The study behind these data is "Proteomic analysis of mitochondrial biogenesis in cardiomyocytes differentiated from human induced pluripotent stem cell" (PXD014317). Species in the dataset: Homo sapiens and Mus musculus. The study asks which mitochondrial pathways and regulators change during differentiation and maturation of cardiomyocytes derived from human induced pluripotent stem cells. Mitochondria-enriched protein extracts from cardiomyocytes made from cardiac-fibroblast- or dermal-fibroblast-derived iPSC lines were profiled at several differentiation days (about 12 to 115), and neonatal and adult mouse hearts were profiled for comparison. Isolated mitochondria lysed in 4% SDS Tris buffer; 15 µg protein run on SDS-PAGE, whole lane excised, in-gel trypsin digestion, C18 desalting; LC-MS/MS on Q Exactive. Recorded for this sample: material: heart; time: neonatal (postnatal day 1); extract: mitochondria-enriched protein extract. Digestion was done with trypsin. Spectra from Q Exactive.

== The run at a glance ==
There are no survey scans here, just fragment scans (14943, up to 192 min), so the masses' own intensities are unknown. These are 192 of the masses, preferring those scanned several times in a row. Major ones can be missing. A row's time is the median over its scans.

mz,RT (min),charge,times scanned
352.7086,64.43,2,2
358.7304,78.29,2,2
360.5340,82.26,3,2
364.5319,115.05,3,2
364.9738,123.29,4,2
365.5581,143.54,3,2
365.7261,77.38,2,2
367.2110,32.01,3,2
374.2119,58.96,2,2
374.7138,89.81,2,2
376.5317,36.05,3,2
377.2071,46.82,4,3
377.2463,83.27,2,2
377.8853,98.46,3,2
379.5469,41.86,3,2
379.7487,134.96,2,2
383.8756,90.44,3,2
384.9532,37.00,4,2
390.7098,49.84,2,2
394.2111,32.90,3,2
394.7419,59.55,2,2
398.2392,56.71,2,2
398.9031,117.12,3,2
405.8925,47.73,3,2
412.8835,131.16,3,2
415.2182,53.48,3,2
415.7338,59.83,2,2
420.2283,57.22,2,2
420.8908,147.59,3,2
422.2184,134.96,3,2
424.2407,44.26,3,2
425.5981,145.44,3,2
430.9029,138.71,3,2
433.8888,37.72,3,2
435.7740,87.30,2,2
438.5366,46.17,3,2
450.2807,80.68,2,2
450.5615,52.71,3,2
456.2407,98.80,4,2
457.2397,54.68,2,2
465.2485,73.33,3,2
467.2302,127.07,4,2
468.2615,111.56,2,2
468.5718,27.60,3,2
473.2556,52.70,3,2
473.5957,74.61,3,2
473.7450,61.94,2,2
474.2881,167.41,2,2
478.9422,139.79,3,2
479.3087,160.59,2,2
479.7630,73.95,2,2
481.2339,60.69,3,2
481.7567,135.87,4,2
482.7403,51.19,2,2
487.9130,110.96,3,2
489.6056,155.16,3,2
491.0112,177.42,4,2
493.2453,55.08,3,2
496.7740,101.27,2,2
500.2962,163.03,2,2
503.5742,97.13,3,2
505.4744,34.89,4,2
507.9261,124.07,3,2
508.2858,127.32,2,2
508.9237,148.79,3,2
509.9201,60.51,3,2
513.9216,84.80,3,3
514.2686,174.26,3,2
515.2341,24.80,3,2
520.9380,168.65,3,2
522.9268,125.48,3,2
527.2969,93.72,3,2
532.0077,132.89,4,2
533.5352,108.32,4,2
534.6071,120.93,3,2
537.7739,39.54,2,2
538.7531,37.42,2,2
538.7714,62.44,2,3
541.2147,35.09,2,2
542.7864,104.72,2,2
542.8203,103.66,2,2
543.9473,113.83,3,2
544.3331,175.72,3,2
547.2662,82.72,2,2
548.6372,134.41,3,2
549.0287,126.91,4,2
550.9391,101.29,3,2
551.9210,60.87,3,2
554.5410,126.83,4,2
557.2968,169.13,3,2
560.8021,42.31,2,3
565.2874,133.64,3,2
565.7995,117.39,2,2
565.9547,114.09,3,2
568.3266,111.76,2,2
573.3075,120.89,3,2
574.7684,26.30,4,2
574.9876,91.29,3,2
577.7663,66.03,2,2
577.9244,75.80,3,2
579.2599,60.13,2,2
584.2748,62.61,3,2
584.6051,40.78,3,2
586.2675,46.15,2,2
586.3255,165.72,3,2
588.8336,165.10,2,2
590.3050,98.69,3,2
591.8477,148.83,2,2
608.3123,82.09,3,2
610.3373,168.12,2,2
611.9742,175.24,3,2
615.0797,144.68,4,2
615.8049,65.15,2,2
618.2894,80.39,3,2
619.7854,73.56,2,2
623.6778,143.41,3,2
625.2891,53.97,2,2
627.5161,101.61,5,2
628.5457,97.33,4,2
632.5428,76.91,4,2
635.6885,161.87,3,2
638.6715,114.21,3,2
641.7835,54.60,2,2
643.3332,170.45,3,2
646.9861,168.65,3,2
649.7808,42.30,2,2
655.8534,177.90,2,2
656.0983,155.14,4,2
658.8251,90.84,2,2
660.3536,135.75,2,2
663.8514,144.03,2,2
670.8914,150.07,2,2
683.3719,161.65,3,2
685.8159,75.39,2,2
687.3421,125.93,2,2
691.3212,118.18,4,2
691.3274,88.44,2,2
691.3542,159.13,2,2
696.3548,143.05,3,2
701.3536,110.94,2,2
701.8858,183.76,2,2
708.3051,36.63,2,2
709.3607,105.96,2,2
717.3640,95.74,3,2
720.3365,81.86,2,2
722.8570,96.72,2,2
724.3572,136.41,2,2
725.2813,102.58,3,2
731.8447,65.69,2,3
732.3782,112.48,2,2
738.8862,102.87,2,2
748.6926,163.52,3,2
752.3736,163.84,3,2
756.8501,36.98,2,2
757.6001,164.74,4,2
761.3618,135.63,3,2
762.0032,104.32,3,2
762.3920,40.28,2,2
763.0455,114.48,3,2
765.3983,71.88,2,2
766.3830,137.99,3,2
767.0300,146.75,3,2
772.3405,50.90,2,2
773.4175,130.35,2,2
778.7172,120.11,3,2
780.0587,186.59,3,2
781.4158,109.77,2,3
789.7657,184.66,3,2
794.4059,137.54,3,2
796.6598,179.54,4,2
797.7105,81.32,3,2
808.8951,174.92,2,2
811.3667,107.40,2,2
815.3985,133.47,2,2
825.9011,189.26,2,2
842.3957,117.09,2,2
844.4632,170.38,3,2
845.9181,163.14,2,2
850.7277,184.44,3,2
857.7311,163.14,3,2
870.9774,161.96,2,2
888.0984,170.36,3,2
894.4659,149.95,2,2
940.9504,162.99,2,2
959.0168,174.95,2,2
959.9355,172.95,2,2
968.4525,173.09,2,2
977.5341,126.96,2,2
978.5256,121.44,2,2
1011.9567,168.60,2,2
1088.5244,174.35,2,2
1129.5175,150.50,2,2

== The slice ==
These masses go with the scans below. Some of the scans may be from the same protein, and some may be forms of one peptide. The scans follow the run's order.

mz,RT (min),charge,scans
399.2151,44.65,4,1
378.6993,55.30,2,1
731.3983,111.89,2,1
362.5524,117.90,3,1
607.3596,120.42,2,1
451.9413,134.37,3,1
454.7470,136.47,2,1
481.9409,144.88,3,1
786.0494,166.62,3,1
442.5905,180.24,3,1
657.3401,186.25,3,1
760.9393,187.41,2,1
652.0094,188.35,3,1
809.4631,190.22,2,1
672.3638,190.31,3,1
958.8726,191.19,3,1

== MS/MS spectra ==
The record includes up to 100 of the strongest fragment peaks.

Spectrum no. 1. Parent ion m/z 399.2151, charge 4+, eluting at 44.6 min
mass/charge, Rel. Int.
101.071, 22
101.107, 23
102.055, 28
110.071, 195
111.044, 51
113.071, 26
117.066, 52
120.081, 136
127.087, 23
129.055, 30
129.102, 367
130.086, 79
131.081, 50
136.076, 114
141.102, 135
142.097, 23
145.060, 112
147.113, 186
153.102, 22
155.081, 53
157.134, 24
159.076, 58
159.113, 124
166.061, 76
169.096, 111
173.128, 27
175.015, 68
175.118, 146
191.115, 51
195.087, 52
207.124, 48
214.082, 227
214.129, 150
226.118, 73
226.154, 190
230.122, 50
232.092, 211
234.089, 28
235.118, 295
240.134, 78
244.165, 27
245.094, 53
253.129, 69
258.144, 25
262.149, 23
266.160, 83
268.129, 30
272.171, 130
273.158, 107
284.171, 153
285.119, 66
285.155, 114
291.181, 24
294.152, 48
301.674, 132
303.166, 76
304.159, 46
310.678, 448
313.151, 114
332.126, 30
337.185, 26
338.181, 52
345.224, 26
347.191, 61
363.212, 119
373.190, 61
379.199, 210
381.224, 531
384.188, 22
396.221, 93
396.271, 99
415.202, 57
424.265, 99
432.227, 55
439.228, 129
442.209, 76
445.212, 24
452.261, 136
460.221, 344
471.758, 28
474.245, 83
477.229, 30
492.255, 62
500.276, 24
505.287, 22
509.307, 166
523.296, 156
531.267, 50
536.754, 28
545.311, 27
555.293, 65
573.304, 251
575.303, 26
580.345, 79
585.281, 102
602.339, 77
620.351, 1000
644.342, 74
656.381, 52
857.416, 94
Shortlist:
  KPM[+15.9949]SLASGSVPAAPHK [99%]
Source protein: Microtubule-associated protein 4 (Map4, P27546)
Assigned peaks: 101.11 is a1, 110.07 is imm(H), 117.07 is internal SG-CO, 129.10 is y1-H2O, 130.09 is y1-NH3, 131.08 is internal AS-CO, 141.10 is internal PA-CO, 145.06 is internal SG, 147.11 is y1, 159.08 is internal AS, 169.10 is internal PA, 191.12 is y3(2+), 207.12 is internal PH-CO, 214.08 is internal SGS-H2O, 226.15 is b2, 232.09 is internal SGS, 235.12 is internal PH, 240.13 is internal PAA, 245.09 is internal PM[+15.9949], 262.15 is y5(2+), 266.16 is y2-H2O, 284.17 is y2, 310.68 is y6(2+), 332.13 is internal PM[+15.9949]S, 337.19 is internal PAAP, 363.21 is y3-H2O, 373.19 is b3, 381.22 is y3, 396.22 is b4-CH4SO, 432.23 is a4, 442.21 is b4-H2O, 445.21 is internal PM[+15.9949]SL, 452.26 is y4, 460.22 is b4, 474.25 is internal PAAPH, 509.31 is b5-CH4SO, 523.30 is y5, 545.31 is a5, 555.29 is b5-H2O, 573.30 is b5, 580.35 is b6-CH4SO, 620.35 is y6, 644.34 is b6, 857.42 is b9-H2O

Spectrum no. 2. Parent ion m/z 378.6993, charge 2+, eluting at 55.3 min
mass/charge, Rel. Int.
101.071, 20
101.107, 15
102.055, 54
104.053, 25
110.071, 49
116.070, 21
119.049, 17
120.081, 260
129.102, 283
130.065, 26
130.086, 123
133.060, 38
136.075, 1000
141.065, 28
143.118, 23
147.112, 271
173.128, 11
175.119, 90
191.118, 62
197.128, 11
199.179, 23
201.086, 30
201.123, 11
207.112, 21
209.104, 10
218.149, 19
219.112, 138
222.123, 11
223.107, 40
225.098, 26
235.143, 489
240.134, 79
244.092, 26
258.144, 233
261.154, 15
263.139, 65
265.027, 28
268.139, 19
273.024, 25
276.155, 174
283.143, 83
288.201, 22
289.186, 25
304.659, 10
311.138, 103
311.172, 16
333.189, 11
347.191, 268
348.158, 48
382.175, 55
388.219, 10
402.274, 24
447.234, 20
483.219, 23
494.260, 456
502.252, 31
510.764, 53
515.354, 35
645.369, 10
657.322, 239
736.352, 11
Shortlist:
  [-17.0265]-QAQVAEK [90%]
Source protein: ADP-ribosylation factor GTPase-activating protein 2 (Arfgap2, Q99K28)
Assigned peaks: 101.07 is imm(Q), 101.11 is imm(K), 102.06 is imm(E), 129.10 is y1-H2O, 130.09 is y1-NH3, 147.11 is y1, 258.14 is y2-H2O, 276.16 is y2, 283.14 is a3, 347.19 is y3

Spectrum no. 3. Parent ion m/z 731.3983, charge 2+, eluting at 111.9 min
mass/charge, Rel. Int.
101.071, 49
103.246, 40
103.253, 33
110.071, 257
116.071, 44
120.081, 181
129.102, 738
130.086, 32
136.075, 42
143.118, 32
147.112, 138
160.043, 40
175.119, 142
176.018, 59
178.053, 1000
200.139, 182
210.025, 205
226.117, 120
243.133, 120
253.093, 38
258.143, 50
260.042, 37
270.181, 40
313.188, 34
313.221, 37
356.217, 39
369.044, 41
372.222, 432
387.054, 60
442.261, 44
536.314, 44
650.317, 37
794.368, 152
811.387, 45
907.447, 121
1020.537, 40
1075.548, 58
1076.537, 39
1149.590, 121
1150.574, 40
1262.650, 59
Shortlist:
  AKIELLGSYDPQK [99%]
Source protein: Low molecular weight phosphotyrosine protein phosphatase (Acp1, Q9D358)
Assigned peaks: 101.07 is imm(Q), 129.10 is y1-H2O, 130.09 is y1-NH3, 136.08 is imm(Y), 147.11 is y1, 200.14 is b2, 258.14 is y2-NH3, 313.22 is b3, 356.22 is internal IEL, 372.22 is y3, 442.26 is b4, 650.32 is y5, 794.37 is y7, 907.45 is y8, 1020.54 is y9, 1149.59 is y10, 1262.65 is y11

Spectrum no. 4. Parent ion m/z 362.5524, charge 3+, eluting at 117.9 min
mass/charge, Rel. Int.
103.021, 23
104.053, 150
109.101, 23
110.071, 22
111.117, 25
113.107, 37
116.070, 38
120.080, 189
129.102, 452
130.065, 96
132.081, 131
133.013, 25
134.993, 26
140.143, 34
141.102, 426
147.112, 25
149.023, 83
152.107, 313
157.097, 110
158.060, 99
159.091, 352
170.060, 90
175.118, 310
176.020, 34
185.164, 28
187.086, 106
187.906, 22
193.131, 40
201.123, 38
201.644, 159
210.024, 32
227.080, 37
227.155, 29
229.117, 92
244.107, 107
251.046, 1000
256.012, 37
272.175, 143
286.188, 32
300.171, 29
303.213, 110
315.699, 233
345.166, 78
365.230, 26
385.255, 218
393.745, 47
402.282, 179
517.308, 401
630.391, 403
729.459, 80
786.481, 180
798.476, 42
Shortlist:
  LWGVIDVKR [99%]
Source protein: Cysteine and histidine-rich domain-containing protein 1 (Chordc1, Q9D1P4)
Assigned peaks: 129.10 is internal GV-CO, 157.10 is internal GV, 159.09 is imm(W), 175.12 is y1, 193.13 is y3-NH3(2+), 201.12 is internal ID-CO, 201.64 is y3(2+), 229.12 is internal ID, 244.11 is internal WG, 272.18 is a2, 286.19 is y2-NH3, 300.17 is b2, 303.21 is y2, 315.70 is y5(2+), 365.23 is y6(2+), 385.26 is y3-NH3, 393.75 is y7(2+), 402.28 is y3, 517.31 is y4, 630.39 is y5, 729.46 is y6, 786.48 is y7

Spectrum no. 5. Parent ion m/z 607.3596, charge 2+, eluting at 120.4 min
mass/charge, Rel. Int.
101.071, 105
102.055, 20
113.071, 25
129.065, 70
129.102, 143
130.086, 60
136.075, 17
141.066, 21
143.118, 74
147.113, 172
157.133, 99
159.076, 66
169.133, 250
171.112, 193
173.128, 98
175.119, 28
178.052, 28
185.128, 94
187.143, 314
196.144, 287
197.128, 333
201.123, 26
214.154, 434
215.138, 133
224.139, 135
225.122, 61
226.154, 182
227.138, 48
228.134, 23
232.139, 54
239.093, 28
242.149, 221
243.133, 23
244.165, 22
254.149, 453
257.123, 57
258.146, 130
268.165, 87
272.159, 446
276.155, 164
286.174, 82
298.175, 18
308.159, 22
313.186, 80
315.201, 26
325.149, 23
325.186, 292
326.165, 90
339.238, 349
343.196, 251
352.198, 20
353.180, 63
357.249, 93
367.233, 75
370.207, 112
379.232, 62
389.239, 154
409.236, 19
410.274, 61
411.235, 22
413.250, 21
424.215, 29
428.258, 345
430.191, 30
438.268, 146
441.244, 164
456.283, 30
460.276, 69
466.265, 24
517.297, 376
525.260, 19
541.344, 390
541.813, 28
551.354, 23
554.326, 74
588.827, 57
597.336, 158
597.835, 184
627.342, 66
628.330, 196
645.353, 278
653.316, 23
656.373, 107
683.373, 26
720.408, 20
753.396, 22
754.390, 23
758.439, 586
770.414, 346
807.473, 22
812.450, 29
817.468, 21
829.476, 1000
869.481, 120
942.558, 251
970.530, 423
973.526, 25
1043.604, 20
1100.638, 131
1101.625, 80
Shortlist:
  LTGLALGHLYR [90%]
Source protein: Protein NLRC3 (Nlrc3, Q5DU56)
Assigned peaks: 136.08 is imm(Y), 175.12 is y1, 187.14 is a2, 197.13 is b2-H2O, 215.14 is b2, 242.15 is internal GLA, 244.17 is a3, 254.15 is b3-H2O, 272.16 is b3, 367.23 is b4-H2O, 438.27 is b5-H2O, 456.28 is b5, 541.81 is y10-H2O(2+), 551.35 is b6-H2O, 628.33 is y5-NH3, 645.35 is y5, 758.44 is y6, 812.45 is y7-NH3, 829.48 is y7, 942.56 is y8, 1100.64 is y10

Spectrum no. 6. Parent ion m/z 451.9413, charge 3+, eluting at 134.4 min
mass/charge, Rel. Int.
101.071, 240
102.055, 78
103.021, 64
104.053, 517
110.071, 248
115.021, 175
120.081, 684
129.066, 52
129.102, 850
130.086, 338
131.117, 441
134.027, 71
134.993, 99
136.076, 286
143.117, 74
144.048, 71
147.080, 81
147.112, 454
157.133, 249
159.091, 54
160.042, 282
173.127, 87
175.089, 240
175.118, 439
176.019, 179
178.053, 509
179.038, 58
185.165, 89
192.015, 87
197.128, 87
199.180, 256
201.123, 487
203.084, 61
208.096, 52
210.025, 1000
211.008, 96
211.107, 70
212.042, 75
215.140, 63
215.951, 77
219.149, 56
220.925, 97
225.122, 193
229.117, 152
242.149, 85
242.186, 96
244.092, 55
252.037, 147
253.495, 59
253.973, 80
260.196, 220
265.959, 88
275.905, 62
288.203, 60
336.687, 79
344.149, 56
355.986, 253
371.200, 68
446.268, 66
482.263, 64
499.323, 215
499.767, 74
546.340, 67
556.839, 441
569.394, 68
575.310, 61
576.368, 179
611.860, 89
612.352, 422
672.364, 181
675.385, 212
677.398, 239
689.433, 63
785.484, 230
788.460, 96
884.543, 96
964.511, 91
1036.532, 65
Shortlist:
  QLTLLIPETAVR [75%]
  other [25%]
Source protein: Ubiquitin carboxyl-terminal hydrolase 34 (Usp34, Q6ZQ93), if the peptide is right
Assigned peaks: 101.07 is a1, 102.06 is imm(E), 175.12 is y1, 225.12 is b2-NH3, 242.15 is b2, 336.69 is y6(2+), 446.27 is y4, 556.84 is y10(2+), 575.31 is y5, 672.36 is y6

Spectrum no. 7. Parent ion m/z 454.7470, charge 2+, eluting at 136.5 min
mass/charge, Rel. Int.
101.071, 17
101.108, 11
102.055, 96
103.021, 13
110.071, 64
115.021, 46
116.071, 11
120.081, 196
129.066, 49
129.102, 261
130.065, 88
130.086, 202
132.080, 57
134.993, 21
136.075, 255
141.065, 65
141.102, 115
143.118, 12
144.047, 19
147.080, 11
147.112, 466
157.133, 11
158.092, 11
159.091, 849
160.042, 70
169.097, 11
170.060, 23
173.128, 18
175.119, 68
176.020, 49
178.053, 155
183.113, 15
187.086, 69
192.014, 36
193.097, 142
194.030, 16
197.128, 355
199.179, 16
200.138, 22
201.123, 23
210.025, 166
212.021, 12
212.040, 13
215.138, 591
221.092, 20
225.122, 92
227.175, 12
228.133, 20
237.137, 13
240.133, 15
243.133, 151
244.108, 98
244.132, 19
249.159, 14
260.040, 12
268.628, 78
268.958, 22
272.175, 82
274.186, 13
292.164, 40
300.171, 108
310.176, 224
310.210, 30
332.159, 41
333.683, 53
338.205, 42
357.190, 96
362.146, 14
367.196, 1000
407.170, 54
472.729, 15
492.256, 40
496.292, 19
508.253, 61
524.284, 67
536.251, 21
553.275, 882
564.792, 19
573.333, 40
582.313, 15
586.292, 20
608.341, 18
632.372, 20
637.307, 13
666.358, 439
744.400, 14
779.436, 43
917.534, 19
Shortlist:
  ELLWGYK [99%]
Source protein: Lysosome membrane protein 2 (SCARB2, Q14108, Homo sapiens) (or a close relative)
Assigned peaks: 101.11 is imm(K), 102.06 is a1, 129.10 is y1-H2O, 130.09 is y1-NH3, 136.08 is imm(Y), 147.11 is y1, 159.09 is imm(W), 193.10 is internal GY-CO, 199.18 is internal LL-CO, 215.14 is a2, 221.09 is internal GY, 225.12 is b2-H2O, 227.18 is internal LL, 243.13 is b2, 244.11 is internal WG, 268.63 is y4-NH3(2+), 272.18 is internal LW-CO, 292.16 is y2-H2O, 300.17 is internal LW, 310.18 is y2, 333.68 is y5(2+), 338.21 is b3-H2O, 357.19 is internal LWG, 367.20 is y3, 407.17 is internal WGY, 524.28 is b4-H2O, 536.25 is y4-NH3, 553.28 is y4, 666.36 is y5, 779.44 is y6

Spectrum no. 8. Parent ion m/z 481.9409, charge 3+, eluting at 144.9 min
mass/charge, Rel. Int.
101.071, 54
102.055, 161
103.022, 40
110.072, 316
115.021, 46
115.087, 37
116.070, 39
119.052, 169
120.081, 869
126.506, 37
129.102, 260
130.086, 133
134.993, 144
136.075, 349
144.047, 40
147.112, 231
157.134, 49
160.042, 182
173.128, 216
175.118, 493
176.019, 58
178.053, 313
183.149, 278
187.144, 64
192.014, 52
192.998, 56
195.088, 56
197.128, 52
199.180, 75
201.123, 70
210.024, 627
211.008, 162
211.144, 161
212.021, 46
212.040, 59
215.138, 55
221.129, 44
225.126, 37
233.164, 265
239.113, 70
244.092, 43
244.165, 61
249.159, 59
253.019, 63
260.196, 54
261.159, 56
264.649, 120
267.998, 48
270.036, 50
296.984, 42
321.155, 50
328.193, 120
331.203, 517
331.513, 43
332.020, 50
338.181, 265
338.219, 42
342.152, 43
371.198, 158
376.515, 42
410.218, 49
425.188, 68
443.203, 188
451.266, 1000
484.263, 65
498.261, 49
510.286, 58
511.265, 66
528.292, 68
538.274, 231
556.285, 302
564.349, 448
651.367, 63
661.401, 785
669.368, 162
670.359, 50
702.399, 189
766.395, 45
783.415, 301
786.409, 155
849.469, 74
Shortlist:
  FGHTLINPLLYR [95%]
Source protein: Peroxidasin homolog (Pxdn, Q3UQ28) (or a close relative)
Assigned peaks: 110.07 is imm(H), 120.08 is imm(F), 136.08 is imm(Y), 175.12 is y1, 183.15 is internal PL-CO, 187.14 is internal TL-CO, 195.09 is internal GH, 197.13 is internal TL-H2O, 211.14 is internal PL, 215.14 is internal TL, 239.11 is internal HT, 321.16 is y2-NH3, 331.20 is y5(2+), 338.18 is y2, 342.15 is b3, 425.19 is b4-H2O, 443.20 is b4, 451.27 is y3, 528.29 is a5, 538.27 is b5-H2O, 556.29 is b5, 564.35 is y4, 651.37 is b6-H2O, 661.40 is y5, 669.37 is b6, 766.40 is b7-NH3, 783.42 is b7

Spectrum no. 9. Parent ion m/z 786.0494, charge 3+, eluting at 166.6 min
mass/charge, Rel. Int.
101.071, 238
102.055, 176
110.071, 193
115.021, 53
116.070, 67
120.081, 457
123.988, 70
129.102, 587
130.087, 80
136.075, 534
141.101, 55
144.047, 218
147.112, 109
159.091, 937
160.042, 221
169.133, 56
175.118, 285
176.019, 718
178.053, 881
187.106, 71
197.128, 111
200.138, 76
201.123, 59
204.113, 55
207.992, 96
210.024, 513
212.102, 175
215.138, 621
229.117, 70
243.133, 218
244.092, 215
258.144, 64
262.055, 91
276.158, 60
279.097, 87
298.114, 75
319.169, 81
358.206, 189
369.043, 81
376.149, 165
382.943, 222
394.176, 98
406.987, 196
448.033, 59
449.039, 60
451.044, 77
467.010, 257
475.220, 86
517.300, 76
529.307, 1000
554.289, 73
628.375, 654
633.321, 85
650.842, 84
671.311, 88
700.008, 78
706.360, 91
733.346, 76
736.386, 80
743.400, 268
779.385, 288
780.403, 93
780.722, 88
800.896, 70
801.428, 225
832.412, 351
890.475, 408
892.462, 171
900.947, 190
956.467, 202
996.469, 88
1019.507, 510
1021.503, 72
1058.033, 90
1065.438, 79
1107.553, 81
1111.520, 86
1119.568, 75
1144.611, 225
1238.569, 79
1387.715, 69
Shortlist:
  KTQPYDVYDQVEFDVPIGSR [99%]
Source protein: NADH dehydrogenase [ubiquinone] iron-sulfur protein 2, mitochondrial (Ndufs2, Q91WD5)
Assigned peaks: 101.07 is imm(Q), 102.06 is imm(E), 120.08 is imm(F), 136.08 is imm(Y), 175.12 is y1, 258.14 is internal IGS, 319.17 is y3, 358.21 is b3, 376.15 is internal PYD, 475.22 is internal PYDV, 529.31 is y5, 628.38 is y6, 733.35 is b6, 743.40 is y7, 832.41 is b7, 890.48 is y8, 1019.51 is y9, 1238.57 is b10

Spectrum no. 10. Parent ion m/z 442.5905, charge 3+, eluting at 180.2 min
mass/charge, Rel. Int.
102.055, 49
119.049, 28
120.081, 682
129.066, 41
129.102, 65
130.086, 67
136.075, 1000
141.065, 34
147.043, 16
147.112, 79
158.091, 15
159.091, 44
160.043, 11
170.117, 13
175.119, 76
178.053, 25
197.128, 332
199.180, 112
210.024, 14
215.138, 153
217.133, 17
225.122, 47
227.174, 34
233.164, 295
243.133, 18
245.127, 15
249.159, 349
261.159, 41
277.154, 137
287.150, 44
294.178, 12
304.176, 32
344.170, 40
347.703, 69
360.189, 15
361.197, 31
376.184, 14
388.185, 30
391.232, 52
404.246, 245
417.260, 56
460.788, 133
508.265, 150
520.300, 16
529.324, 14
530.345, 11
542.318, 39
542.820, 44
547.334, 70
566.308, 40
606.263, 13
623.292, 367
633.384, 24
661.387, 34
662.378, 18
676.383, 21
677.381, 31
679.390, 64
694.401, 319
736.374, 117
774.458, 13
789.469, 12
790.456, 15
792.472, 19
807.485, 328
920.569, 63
Shortlist:
  ELYLLFRPFK [99%]
Source protein: RNA-binding protein with multiple splicing (Rbpms, Q9WVB0) (or a close relative)
Assigned peaks: 102.06 is a1, 120.08 is imm(F), 129.10 is y1-H2O, 130.09 is y1-NH3, 136.08 is imm(Y), 147.11 is y1, 199.18 is internal LL-CO, 215.14 is a2, 217.13 is internal PF-CO, 225.12 is b2-H2O, 227.17 is internal LL, 233.16 is internal LF-CO, 243.13 is b2, 245.13 is internal PF, 261.16 is internal LF, 277.15 is y2-NH3, 294.18 is y2, 304.18 is internal FR, 347.70 is y5(2+), 388.19 is b3-H2O, 391.23 is y3, 404.25 is y6(2+), 417.26 is internal LFR, 460.79 is y7(2+), 529.32 is y4-H2O, 530.35 is internal LLFR, 542.32 is y8(2+), 542.82 is y8(2+) iso1, 547.33 is y4, 677.38 is y5-NH3, 694.40 is y5, 790.46 is y6-NH3, 807.49 is y6, 920.57 is y7

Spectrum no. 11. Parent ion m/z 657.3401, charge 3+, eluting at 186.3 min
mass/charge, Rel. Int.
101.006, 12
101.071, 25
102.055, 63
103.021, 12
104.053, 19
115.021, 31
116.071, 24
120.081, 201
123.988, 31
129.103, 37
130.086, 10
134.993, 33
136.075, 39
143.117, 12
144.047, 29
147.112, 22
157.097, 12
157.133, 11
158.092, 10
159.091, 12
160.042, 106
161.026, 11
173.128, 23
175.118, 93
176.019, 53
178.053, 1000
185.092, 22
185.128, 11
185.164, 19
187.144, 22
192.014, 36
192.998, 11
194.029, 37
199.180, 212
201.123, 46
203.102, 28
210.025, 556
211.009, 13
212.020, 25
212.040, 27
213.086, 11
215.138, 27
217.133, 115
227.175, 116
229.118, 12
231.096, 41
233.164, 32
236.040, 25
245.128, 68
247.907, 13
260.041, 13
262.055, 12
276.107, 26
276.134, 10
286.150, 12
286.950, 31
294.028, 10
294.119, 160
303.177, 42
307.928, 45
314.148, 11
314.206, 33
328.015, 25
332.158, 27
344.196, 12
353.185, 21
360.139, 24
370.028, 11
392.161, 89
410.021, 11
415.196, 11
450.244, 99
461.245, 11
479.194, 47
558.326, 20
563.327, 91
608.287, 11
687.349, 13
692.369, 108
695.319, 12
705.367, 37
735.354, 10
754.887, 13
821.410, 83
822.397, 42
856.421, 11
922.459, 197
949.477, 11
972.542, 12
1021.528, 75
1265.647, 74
Shortlist:
  LLSPFM[+15.9949]PFVTEELFQR [99%]
Source protein: Valine--tRNA ligase (VARS1, P26640, Homo sapiens)
Assigned peaks: 101.07 is imm(Q), 102.06 is imm(E), 104.05 is imm(M), 120.08 is imm(F), 158.09 is y1-NH3, 175.12 is y1, 199.18 is a2, 227.18 is b2, 286.15 is y2-NH3, 303.18 is y2, 314.15 is internal SPF-H2O, 314.21 is b3, 332.16 is internal SPF, 344.20 is internal PFV, 360.14 is internal TEE, 392.16 is internal PFM[+15.9949], 450.24 is y3, 479.19 is internal SPFM[+15.9949], 558.33 is b5, 563.33 is y4, 687.35 is b6-H2O, 692.37 is y5, 705.37 is b6, 735.35 is internal PFM[+15.9949]PFV, 821.41 is y6, 922.46 is y7, 949.48 is b8, 1021.53 is y8, 1265.65 is y10

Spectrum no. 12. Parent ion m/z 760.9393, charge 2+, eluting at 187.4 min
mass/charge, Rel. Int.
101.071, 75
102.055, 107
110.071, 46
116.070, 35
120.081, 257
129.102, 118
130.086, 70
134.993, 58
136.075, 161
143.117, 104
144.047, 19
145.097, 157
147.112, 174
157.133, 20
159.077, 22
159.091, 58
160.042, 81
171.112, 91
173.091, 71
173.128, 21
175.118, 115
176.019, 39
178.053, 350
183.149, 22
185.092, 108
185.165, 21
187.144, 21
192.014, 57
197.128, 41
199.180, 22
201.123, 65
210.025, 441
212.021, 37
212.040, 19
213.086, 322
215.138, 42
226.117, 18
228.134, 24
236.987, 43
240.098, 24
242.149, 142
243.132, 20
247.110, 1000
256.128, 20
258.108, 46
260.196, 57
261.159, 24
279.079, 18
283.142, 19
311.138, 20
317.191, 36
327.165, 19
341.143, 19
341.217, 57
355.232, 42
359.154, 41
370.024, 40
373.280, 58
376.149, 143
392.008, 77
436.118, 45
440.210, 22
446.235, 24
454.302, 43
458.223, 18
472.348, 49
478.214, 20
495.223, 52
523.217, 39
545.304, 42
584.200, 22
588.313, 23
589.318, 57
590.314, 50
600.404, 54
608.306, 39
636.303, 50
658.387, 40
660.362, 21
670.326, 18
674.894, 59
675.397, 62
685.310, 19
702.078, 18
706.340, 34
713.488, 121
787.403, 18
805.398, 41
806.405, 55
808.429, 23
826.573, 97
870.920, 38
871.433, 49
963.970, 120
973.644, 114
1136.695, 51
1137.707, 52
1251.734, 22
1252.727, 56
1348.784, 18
Shortlist:
  TAPDYFLLQVLLK [99%]
Source protein: SUMO-activating enzyme subunit 1 (Sae1, Q9R1T2)
Assigned peaks: 101.07 is imm(Q), 120.08 is imm(F), 129.10 is y1-H2O, 130.09 is y1-NH3, 136.08 is imm(Y), 145.10 is a2, 147.11 is y1, 173.09 is b2, 242.15 is a3, 260.20 is y2, 341.22 is internal LQV, 355.23 is internal LLQ, 373.28 is y3, 376.15 is internal PDY, 454.30 is internal LLQV, 472.35 is y4, 523.22 is internal PDYF, 600.40 is y5, 636.30 is internal PDYFL, 674.89 is y11(2+), 675.40 is y11(2+) iso1, 713.49 is y6, 826.57 is y7, 973.64 is y8, 1136.70 is y9, 1137.71 is y9 iso1, 1251.73 is y10, 1348.78 is y11

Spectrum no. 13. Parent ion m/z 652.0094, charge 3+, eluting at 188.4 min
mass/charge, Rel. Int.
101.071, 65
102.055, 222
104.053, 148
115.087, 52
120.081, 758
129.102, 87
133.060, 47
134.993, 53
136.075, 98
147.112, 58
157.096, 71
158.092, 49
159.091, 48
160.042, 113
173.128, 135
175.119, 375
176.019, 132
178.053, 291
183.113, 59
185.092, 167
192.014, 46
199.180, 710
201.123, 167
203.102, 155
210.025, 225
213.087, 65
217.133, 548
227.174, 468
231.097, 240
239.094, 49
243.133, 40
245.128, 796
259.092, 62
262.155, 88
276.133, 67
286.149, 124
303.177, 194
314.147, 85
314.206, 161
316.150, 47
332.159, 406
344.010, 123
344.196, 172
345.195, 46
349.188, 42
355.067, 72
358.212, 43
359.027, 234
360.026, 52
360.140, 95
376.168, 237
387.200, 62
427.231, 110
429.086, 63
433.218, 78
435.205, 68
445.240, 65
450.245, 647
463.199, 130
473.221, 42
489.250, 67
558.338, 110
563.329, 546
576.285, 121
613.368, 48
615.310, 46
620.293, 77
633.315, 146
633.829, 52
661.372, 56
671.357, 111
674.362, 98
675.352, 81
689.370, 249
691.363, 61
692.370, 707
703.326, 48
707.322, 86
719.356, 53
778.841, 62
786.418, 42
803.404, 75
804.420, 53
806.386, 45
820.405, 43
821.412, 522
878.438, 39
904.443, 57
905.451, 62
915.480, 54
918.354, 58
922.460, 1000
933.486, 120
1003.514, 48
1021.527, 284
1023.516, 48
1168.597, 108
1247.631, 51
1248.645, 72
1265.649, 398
Compared with scan 11, this peptide measures about 15.99 Da lighter. Recurring here: scan 11's y2, y3, y4, y5, y6, y7, y8 and y10. Shifted by that mass: that scan's b6 to 689.37, b8 to 933.49.
Shortlist:
  LLSPFMPFVTEELFQR [99%]
Source protein: Valine--tRNA ligase (VARS1, P26640, Homo sapiens)
Assigned peaks: 101.07 is imm(Q), 102.06 is imm(E), 104.05 is imm(M), 120.08 is imm(F), 157.10 is internal SP-CO, 158.09 is y1-NH3, 173.13 is internal LS-CO, 175.12 is y1, 183.11 is internal LS-H2O, 185.09 is internal SP, 199.18 is a2, 201.12 is internal LS, 203.10 is internal TE-CO, 213.09 is internal TE-H2O, 217.13 is internal PF-CO, 227.17 is b2, 231.10 is internal TE, 243.13 is internal EL, 245.13 is internal PF, 259.09 is internal EE, 276.13 is internal FQ, 286.15 is y2-NH3, 303.18 is y2, 314.15 is internal SPF-H2O, 314.21 is b3, 332.16 is internal SPF, 344.20 is internal PFV, 360.14 is internal TEE, 376.17 is internal PFM, 433.22 is y3-NH3, 445.24 is internal LSPF, 450.25 is y3, 463.20 is internal SPFM, 473.22 is internal PFMP, 563.33 is y4, 576.29 is y9-NH3(2+), 620.29 is internal PFMPF, 661.37 is a6, 671.36 is b6-H2O, 674.36 is y5-H2O, 689.37 is b6, 692.37 is y5, 703.33 is internal PFVTEE, 719.36 is internal PFMPFV, 786.42 is b7, 803.40 is y6-H2O, 821.41 is y6, 904.44 is y7-H2O, 905.45 is y7-H2O iso1, 915.48 is b8-H2O, 922.46 is y7, 933.49 is b8, 1003.51 is y8-H2O, 1021.53 is y8, 1168.60 is y9, 1247.63 is y10-H2O, 1248.65 is y10-H2O iso1, 1265.65 is y10

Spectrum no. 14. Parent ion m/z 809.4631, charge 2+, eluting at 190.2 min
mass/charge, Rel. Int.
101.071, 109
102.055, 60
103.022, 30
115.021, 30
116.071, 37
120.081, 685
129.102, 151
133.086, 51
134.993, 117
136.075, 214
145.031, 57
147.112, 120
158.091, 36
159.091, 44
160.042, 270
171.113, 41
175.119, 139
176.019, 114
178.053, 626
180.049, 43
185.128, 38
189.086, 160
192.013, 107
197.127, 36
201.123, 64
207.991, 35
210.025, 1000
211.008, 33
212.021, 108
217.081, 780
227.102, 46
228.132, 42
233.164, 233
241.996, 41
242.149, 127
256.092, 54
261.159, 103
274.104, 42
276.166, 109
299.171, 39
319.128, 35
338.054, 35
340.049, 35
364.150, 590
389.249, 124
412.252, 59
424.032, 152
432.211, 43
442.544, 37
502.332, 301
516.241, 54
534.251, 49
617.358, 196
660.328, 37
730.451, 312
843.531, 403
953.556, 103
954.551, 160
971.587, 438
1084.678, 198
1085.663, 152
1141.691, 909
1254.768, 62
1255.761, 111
Shortlist:
  SEFIGLQLLDILTR [99%]
Source protein: Inverted formin-2 (Inf2, Q0GNC1)
Assigned peaks: 101.07 is imm(Q), 102.06 is imm(E), 120.08 is imm(F), 158.09 is y1-NH3, 171.11 is internal IG, 175.12 is y1, 189.09 is a2, 217.08 is b2, 233.16 is internal FI-CO, 242.15 is internal LQ, 261.16 is internal FI, 276.17 is y2, 299.17 is internal GLQ, 364.15 is b3, 389.25 is y3, 412.25 is internal IGLQ, 502.33 is y4, 516.24 is b5-H2O, 534.25 is b5, 617.36 is y5, 730.45 is y6, 843.53 is y7, 954.55 is y8-NH3, 971.59 is y8, 1084.68 is y9, 1141.69 is y10, 1254.77 is y11

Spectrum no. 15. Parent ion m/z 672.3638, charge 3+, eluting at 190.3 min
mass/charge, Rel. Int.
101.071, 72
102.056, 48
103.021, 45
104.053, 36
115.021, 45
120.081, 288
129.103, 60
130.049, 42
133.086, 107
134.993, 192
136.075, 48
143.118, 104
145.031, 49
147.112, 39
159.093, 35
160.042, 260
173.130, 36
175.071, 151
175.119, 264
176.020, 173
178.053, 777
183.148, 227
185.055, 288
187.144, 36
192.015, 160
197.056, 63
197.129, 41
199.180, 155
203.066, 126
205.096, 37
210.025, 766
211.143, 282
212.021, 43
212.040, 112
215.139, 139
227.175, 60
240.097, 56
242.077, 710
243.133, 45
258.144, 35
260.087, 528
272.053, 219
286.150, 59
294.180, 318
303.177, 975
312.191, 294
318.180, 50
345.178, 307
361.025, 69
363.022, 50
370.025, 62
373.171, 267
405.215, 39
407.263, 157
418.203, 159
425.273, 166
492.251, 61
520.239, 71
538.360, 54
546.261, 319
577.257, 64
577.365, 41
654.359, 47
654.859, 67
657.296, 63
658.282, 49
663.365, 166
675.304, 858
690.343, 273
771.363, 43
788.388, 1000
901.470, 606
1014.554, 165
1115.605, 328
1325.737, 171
Shortlist:
  DSGLFGIPLTILLEQDQR [99%]
Source protein: Rho GTPase-activating protein 18 (Arhgap18, Q8K0Q5)
Assigned peaks: 101.07 is imm(Q), 102.06 is imm(E), 120.08 is imm(F), 175.07 is a2, 175.12 is y1, 183.15 is internal IP-CO, 185.06 is b2-H2O, 187.14 is internal LT-CO, 197.13 is internal LT-H2O, 199.18 is internal IL-CO, 203.07 is b2, 205.10 is internal FG, 211.14 is internal IP, 215.14 is internal LT, 227.18 is internal IL, 242.08 is b3-H2O, 243.13 is internal LE, 258.14 is internal SGL, 260.09 is b3, 286.15 is y2-NH3, 294.18 is internal PLT-H2O, 303.18 is y2, 312.19 is internal PLT, 318.18 is internal GLF, 345.18 is a4, 373.17 is b4, 405.22 is internal SGLF, 418.20 is y3, 425.27 is internal IPLT, 520.24 is b5, 538.36 is internal PLTIL, 546.26 is y4, 577.26 is b6, 654.86 is y11-NH3(2+), 657.30 is y5-H2O, 658.28 is y5-NH3, 675.30 is y5, 690.34 is b7, 771.36 is y6-NH3, 788.39 is y6, 901.47 is y7, 1014.55 is y8, 1115.61 is y9, 1325.74 is y11

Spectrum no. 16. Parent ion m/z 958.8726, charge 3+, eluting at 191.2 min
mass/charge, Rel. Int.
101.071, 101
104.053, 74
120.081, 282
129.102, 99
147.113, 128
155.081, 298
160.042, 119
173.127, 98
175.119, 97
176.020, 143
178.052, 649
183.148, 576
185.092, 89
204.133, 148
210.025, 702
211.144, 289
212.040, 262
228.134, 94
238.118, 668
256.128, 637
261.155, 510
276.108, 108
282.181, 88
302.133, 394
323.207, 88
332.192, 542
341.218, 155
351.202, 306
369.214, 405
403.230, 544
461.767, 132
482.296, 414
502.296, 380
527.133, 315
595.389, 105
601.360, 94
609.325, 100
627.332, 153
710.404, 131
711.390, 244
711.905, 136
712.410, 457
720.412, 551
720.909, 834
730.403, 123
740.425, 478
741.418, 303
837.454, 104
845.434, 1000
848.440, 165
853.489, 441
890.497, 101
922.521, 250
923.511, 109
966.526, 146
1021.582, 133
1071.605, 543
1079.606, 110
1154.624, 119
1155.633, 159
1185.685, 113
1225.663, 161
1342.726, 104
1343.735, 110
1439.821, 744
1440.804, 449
Shortlist:
  LPDLTTVISVDAPLPGTLLLDDIVAAGGK [99%]
Source protein: Medium-chain acyl-CoA ligase ACSF2, mitochondrial (Acsf2, Q8VCW8)
Assigned peaks: 129.10 is y1-H2O, 147.11 is y1, 155.08 is internal PG, 183.15 is a2, 204.13 is y2, 211.14 is b2, 238.12 is internal PGT-H2O, 256.13 is internal PGT, 261.16 is y3, 282.18 is internal APL, 302.13 is internal SVD, 332.19 is y4, 369.21 is internal LPGT, 403.23 is y5, 482.30 is internal PGTLL, 502.30 is y6, 627.33 is internal PDLTTV, 711.39 is y15-H2O(2+), 711.91 is y15-NH3(2+), 712.41 is y8-H2O, 720.41 is y15(2+), 720.91 is y15(2+) iso1, 730.40 is y8, 740.43 is b7, 845.43 is y9, 853.49 is b8, 922.52 is b9-H2O, 1021.58 is b10-H2O, 1071.61 is y11, 1154.62 is b11, 1155.63 is b11 iso1, 1225.66 is b12, 1439.82 is y15

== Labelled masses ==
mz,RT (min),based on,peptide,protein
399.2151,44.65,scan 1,KPM[+15.9949]SLASGSVPAAPHK,Map4
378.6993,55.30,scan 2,[-17.0265]-QAQVAEK,Arfgap2
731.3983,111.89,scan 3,AKIELLGSYDPQK,Acp1
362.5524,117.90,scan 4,LWGVIDVKR,Chordc1
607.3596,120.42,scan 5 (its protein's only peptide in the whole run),LTGLALGHLYR,Nlrc3 (rests on one peptide)
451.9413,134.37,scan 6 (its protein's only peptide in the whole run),QLTLLIPETAVR (uncertain),"Usp34, if the peptide is right (rests on one peptide)"
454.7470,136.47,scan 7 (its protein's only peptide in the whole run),ELLWGYK,SCARB2 (or a close relative) (rests on one peptide)
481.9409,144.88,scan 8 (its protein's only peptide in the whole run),FGHTLINPLLYR,Pxdn (or a close relative) (rests on one peptide)
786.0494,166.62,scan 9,KTQPYDVYDQVEFDVPIGSR,Ndufs2
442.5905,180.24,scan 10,ELYLLFRPFK,Rbpms (or a close relative)
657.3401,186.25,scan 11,LLSPFM[+15.9949]PFVTEELFQR,VARS1
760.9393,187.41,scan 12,TAPDYFLLQVLLK,Sae1
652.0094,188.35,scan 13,LLSPFMPFVTEELFQR,VARS1
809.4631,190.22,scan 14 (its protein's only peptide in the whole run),SEFIGLQLLDILTR,Inf2 (rests on one peptide)
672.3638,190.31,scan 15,DSGLFGIPLTILLEQDQR,Arhgap18
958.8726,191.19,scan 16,LPDLTTVISVDAPLPGTLLLDDIVAAGGK,Acsf2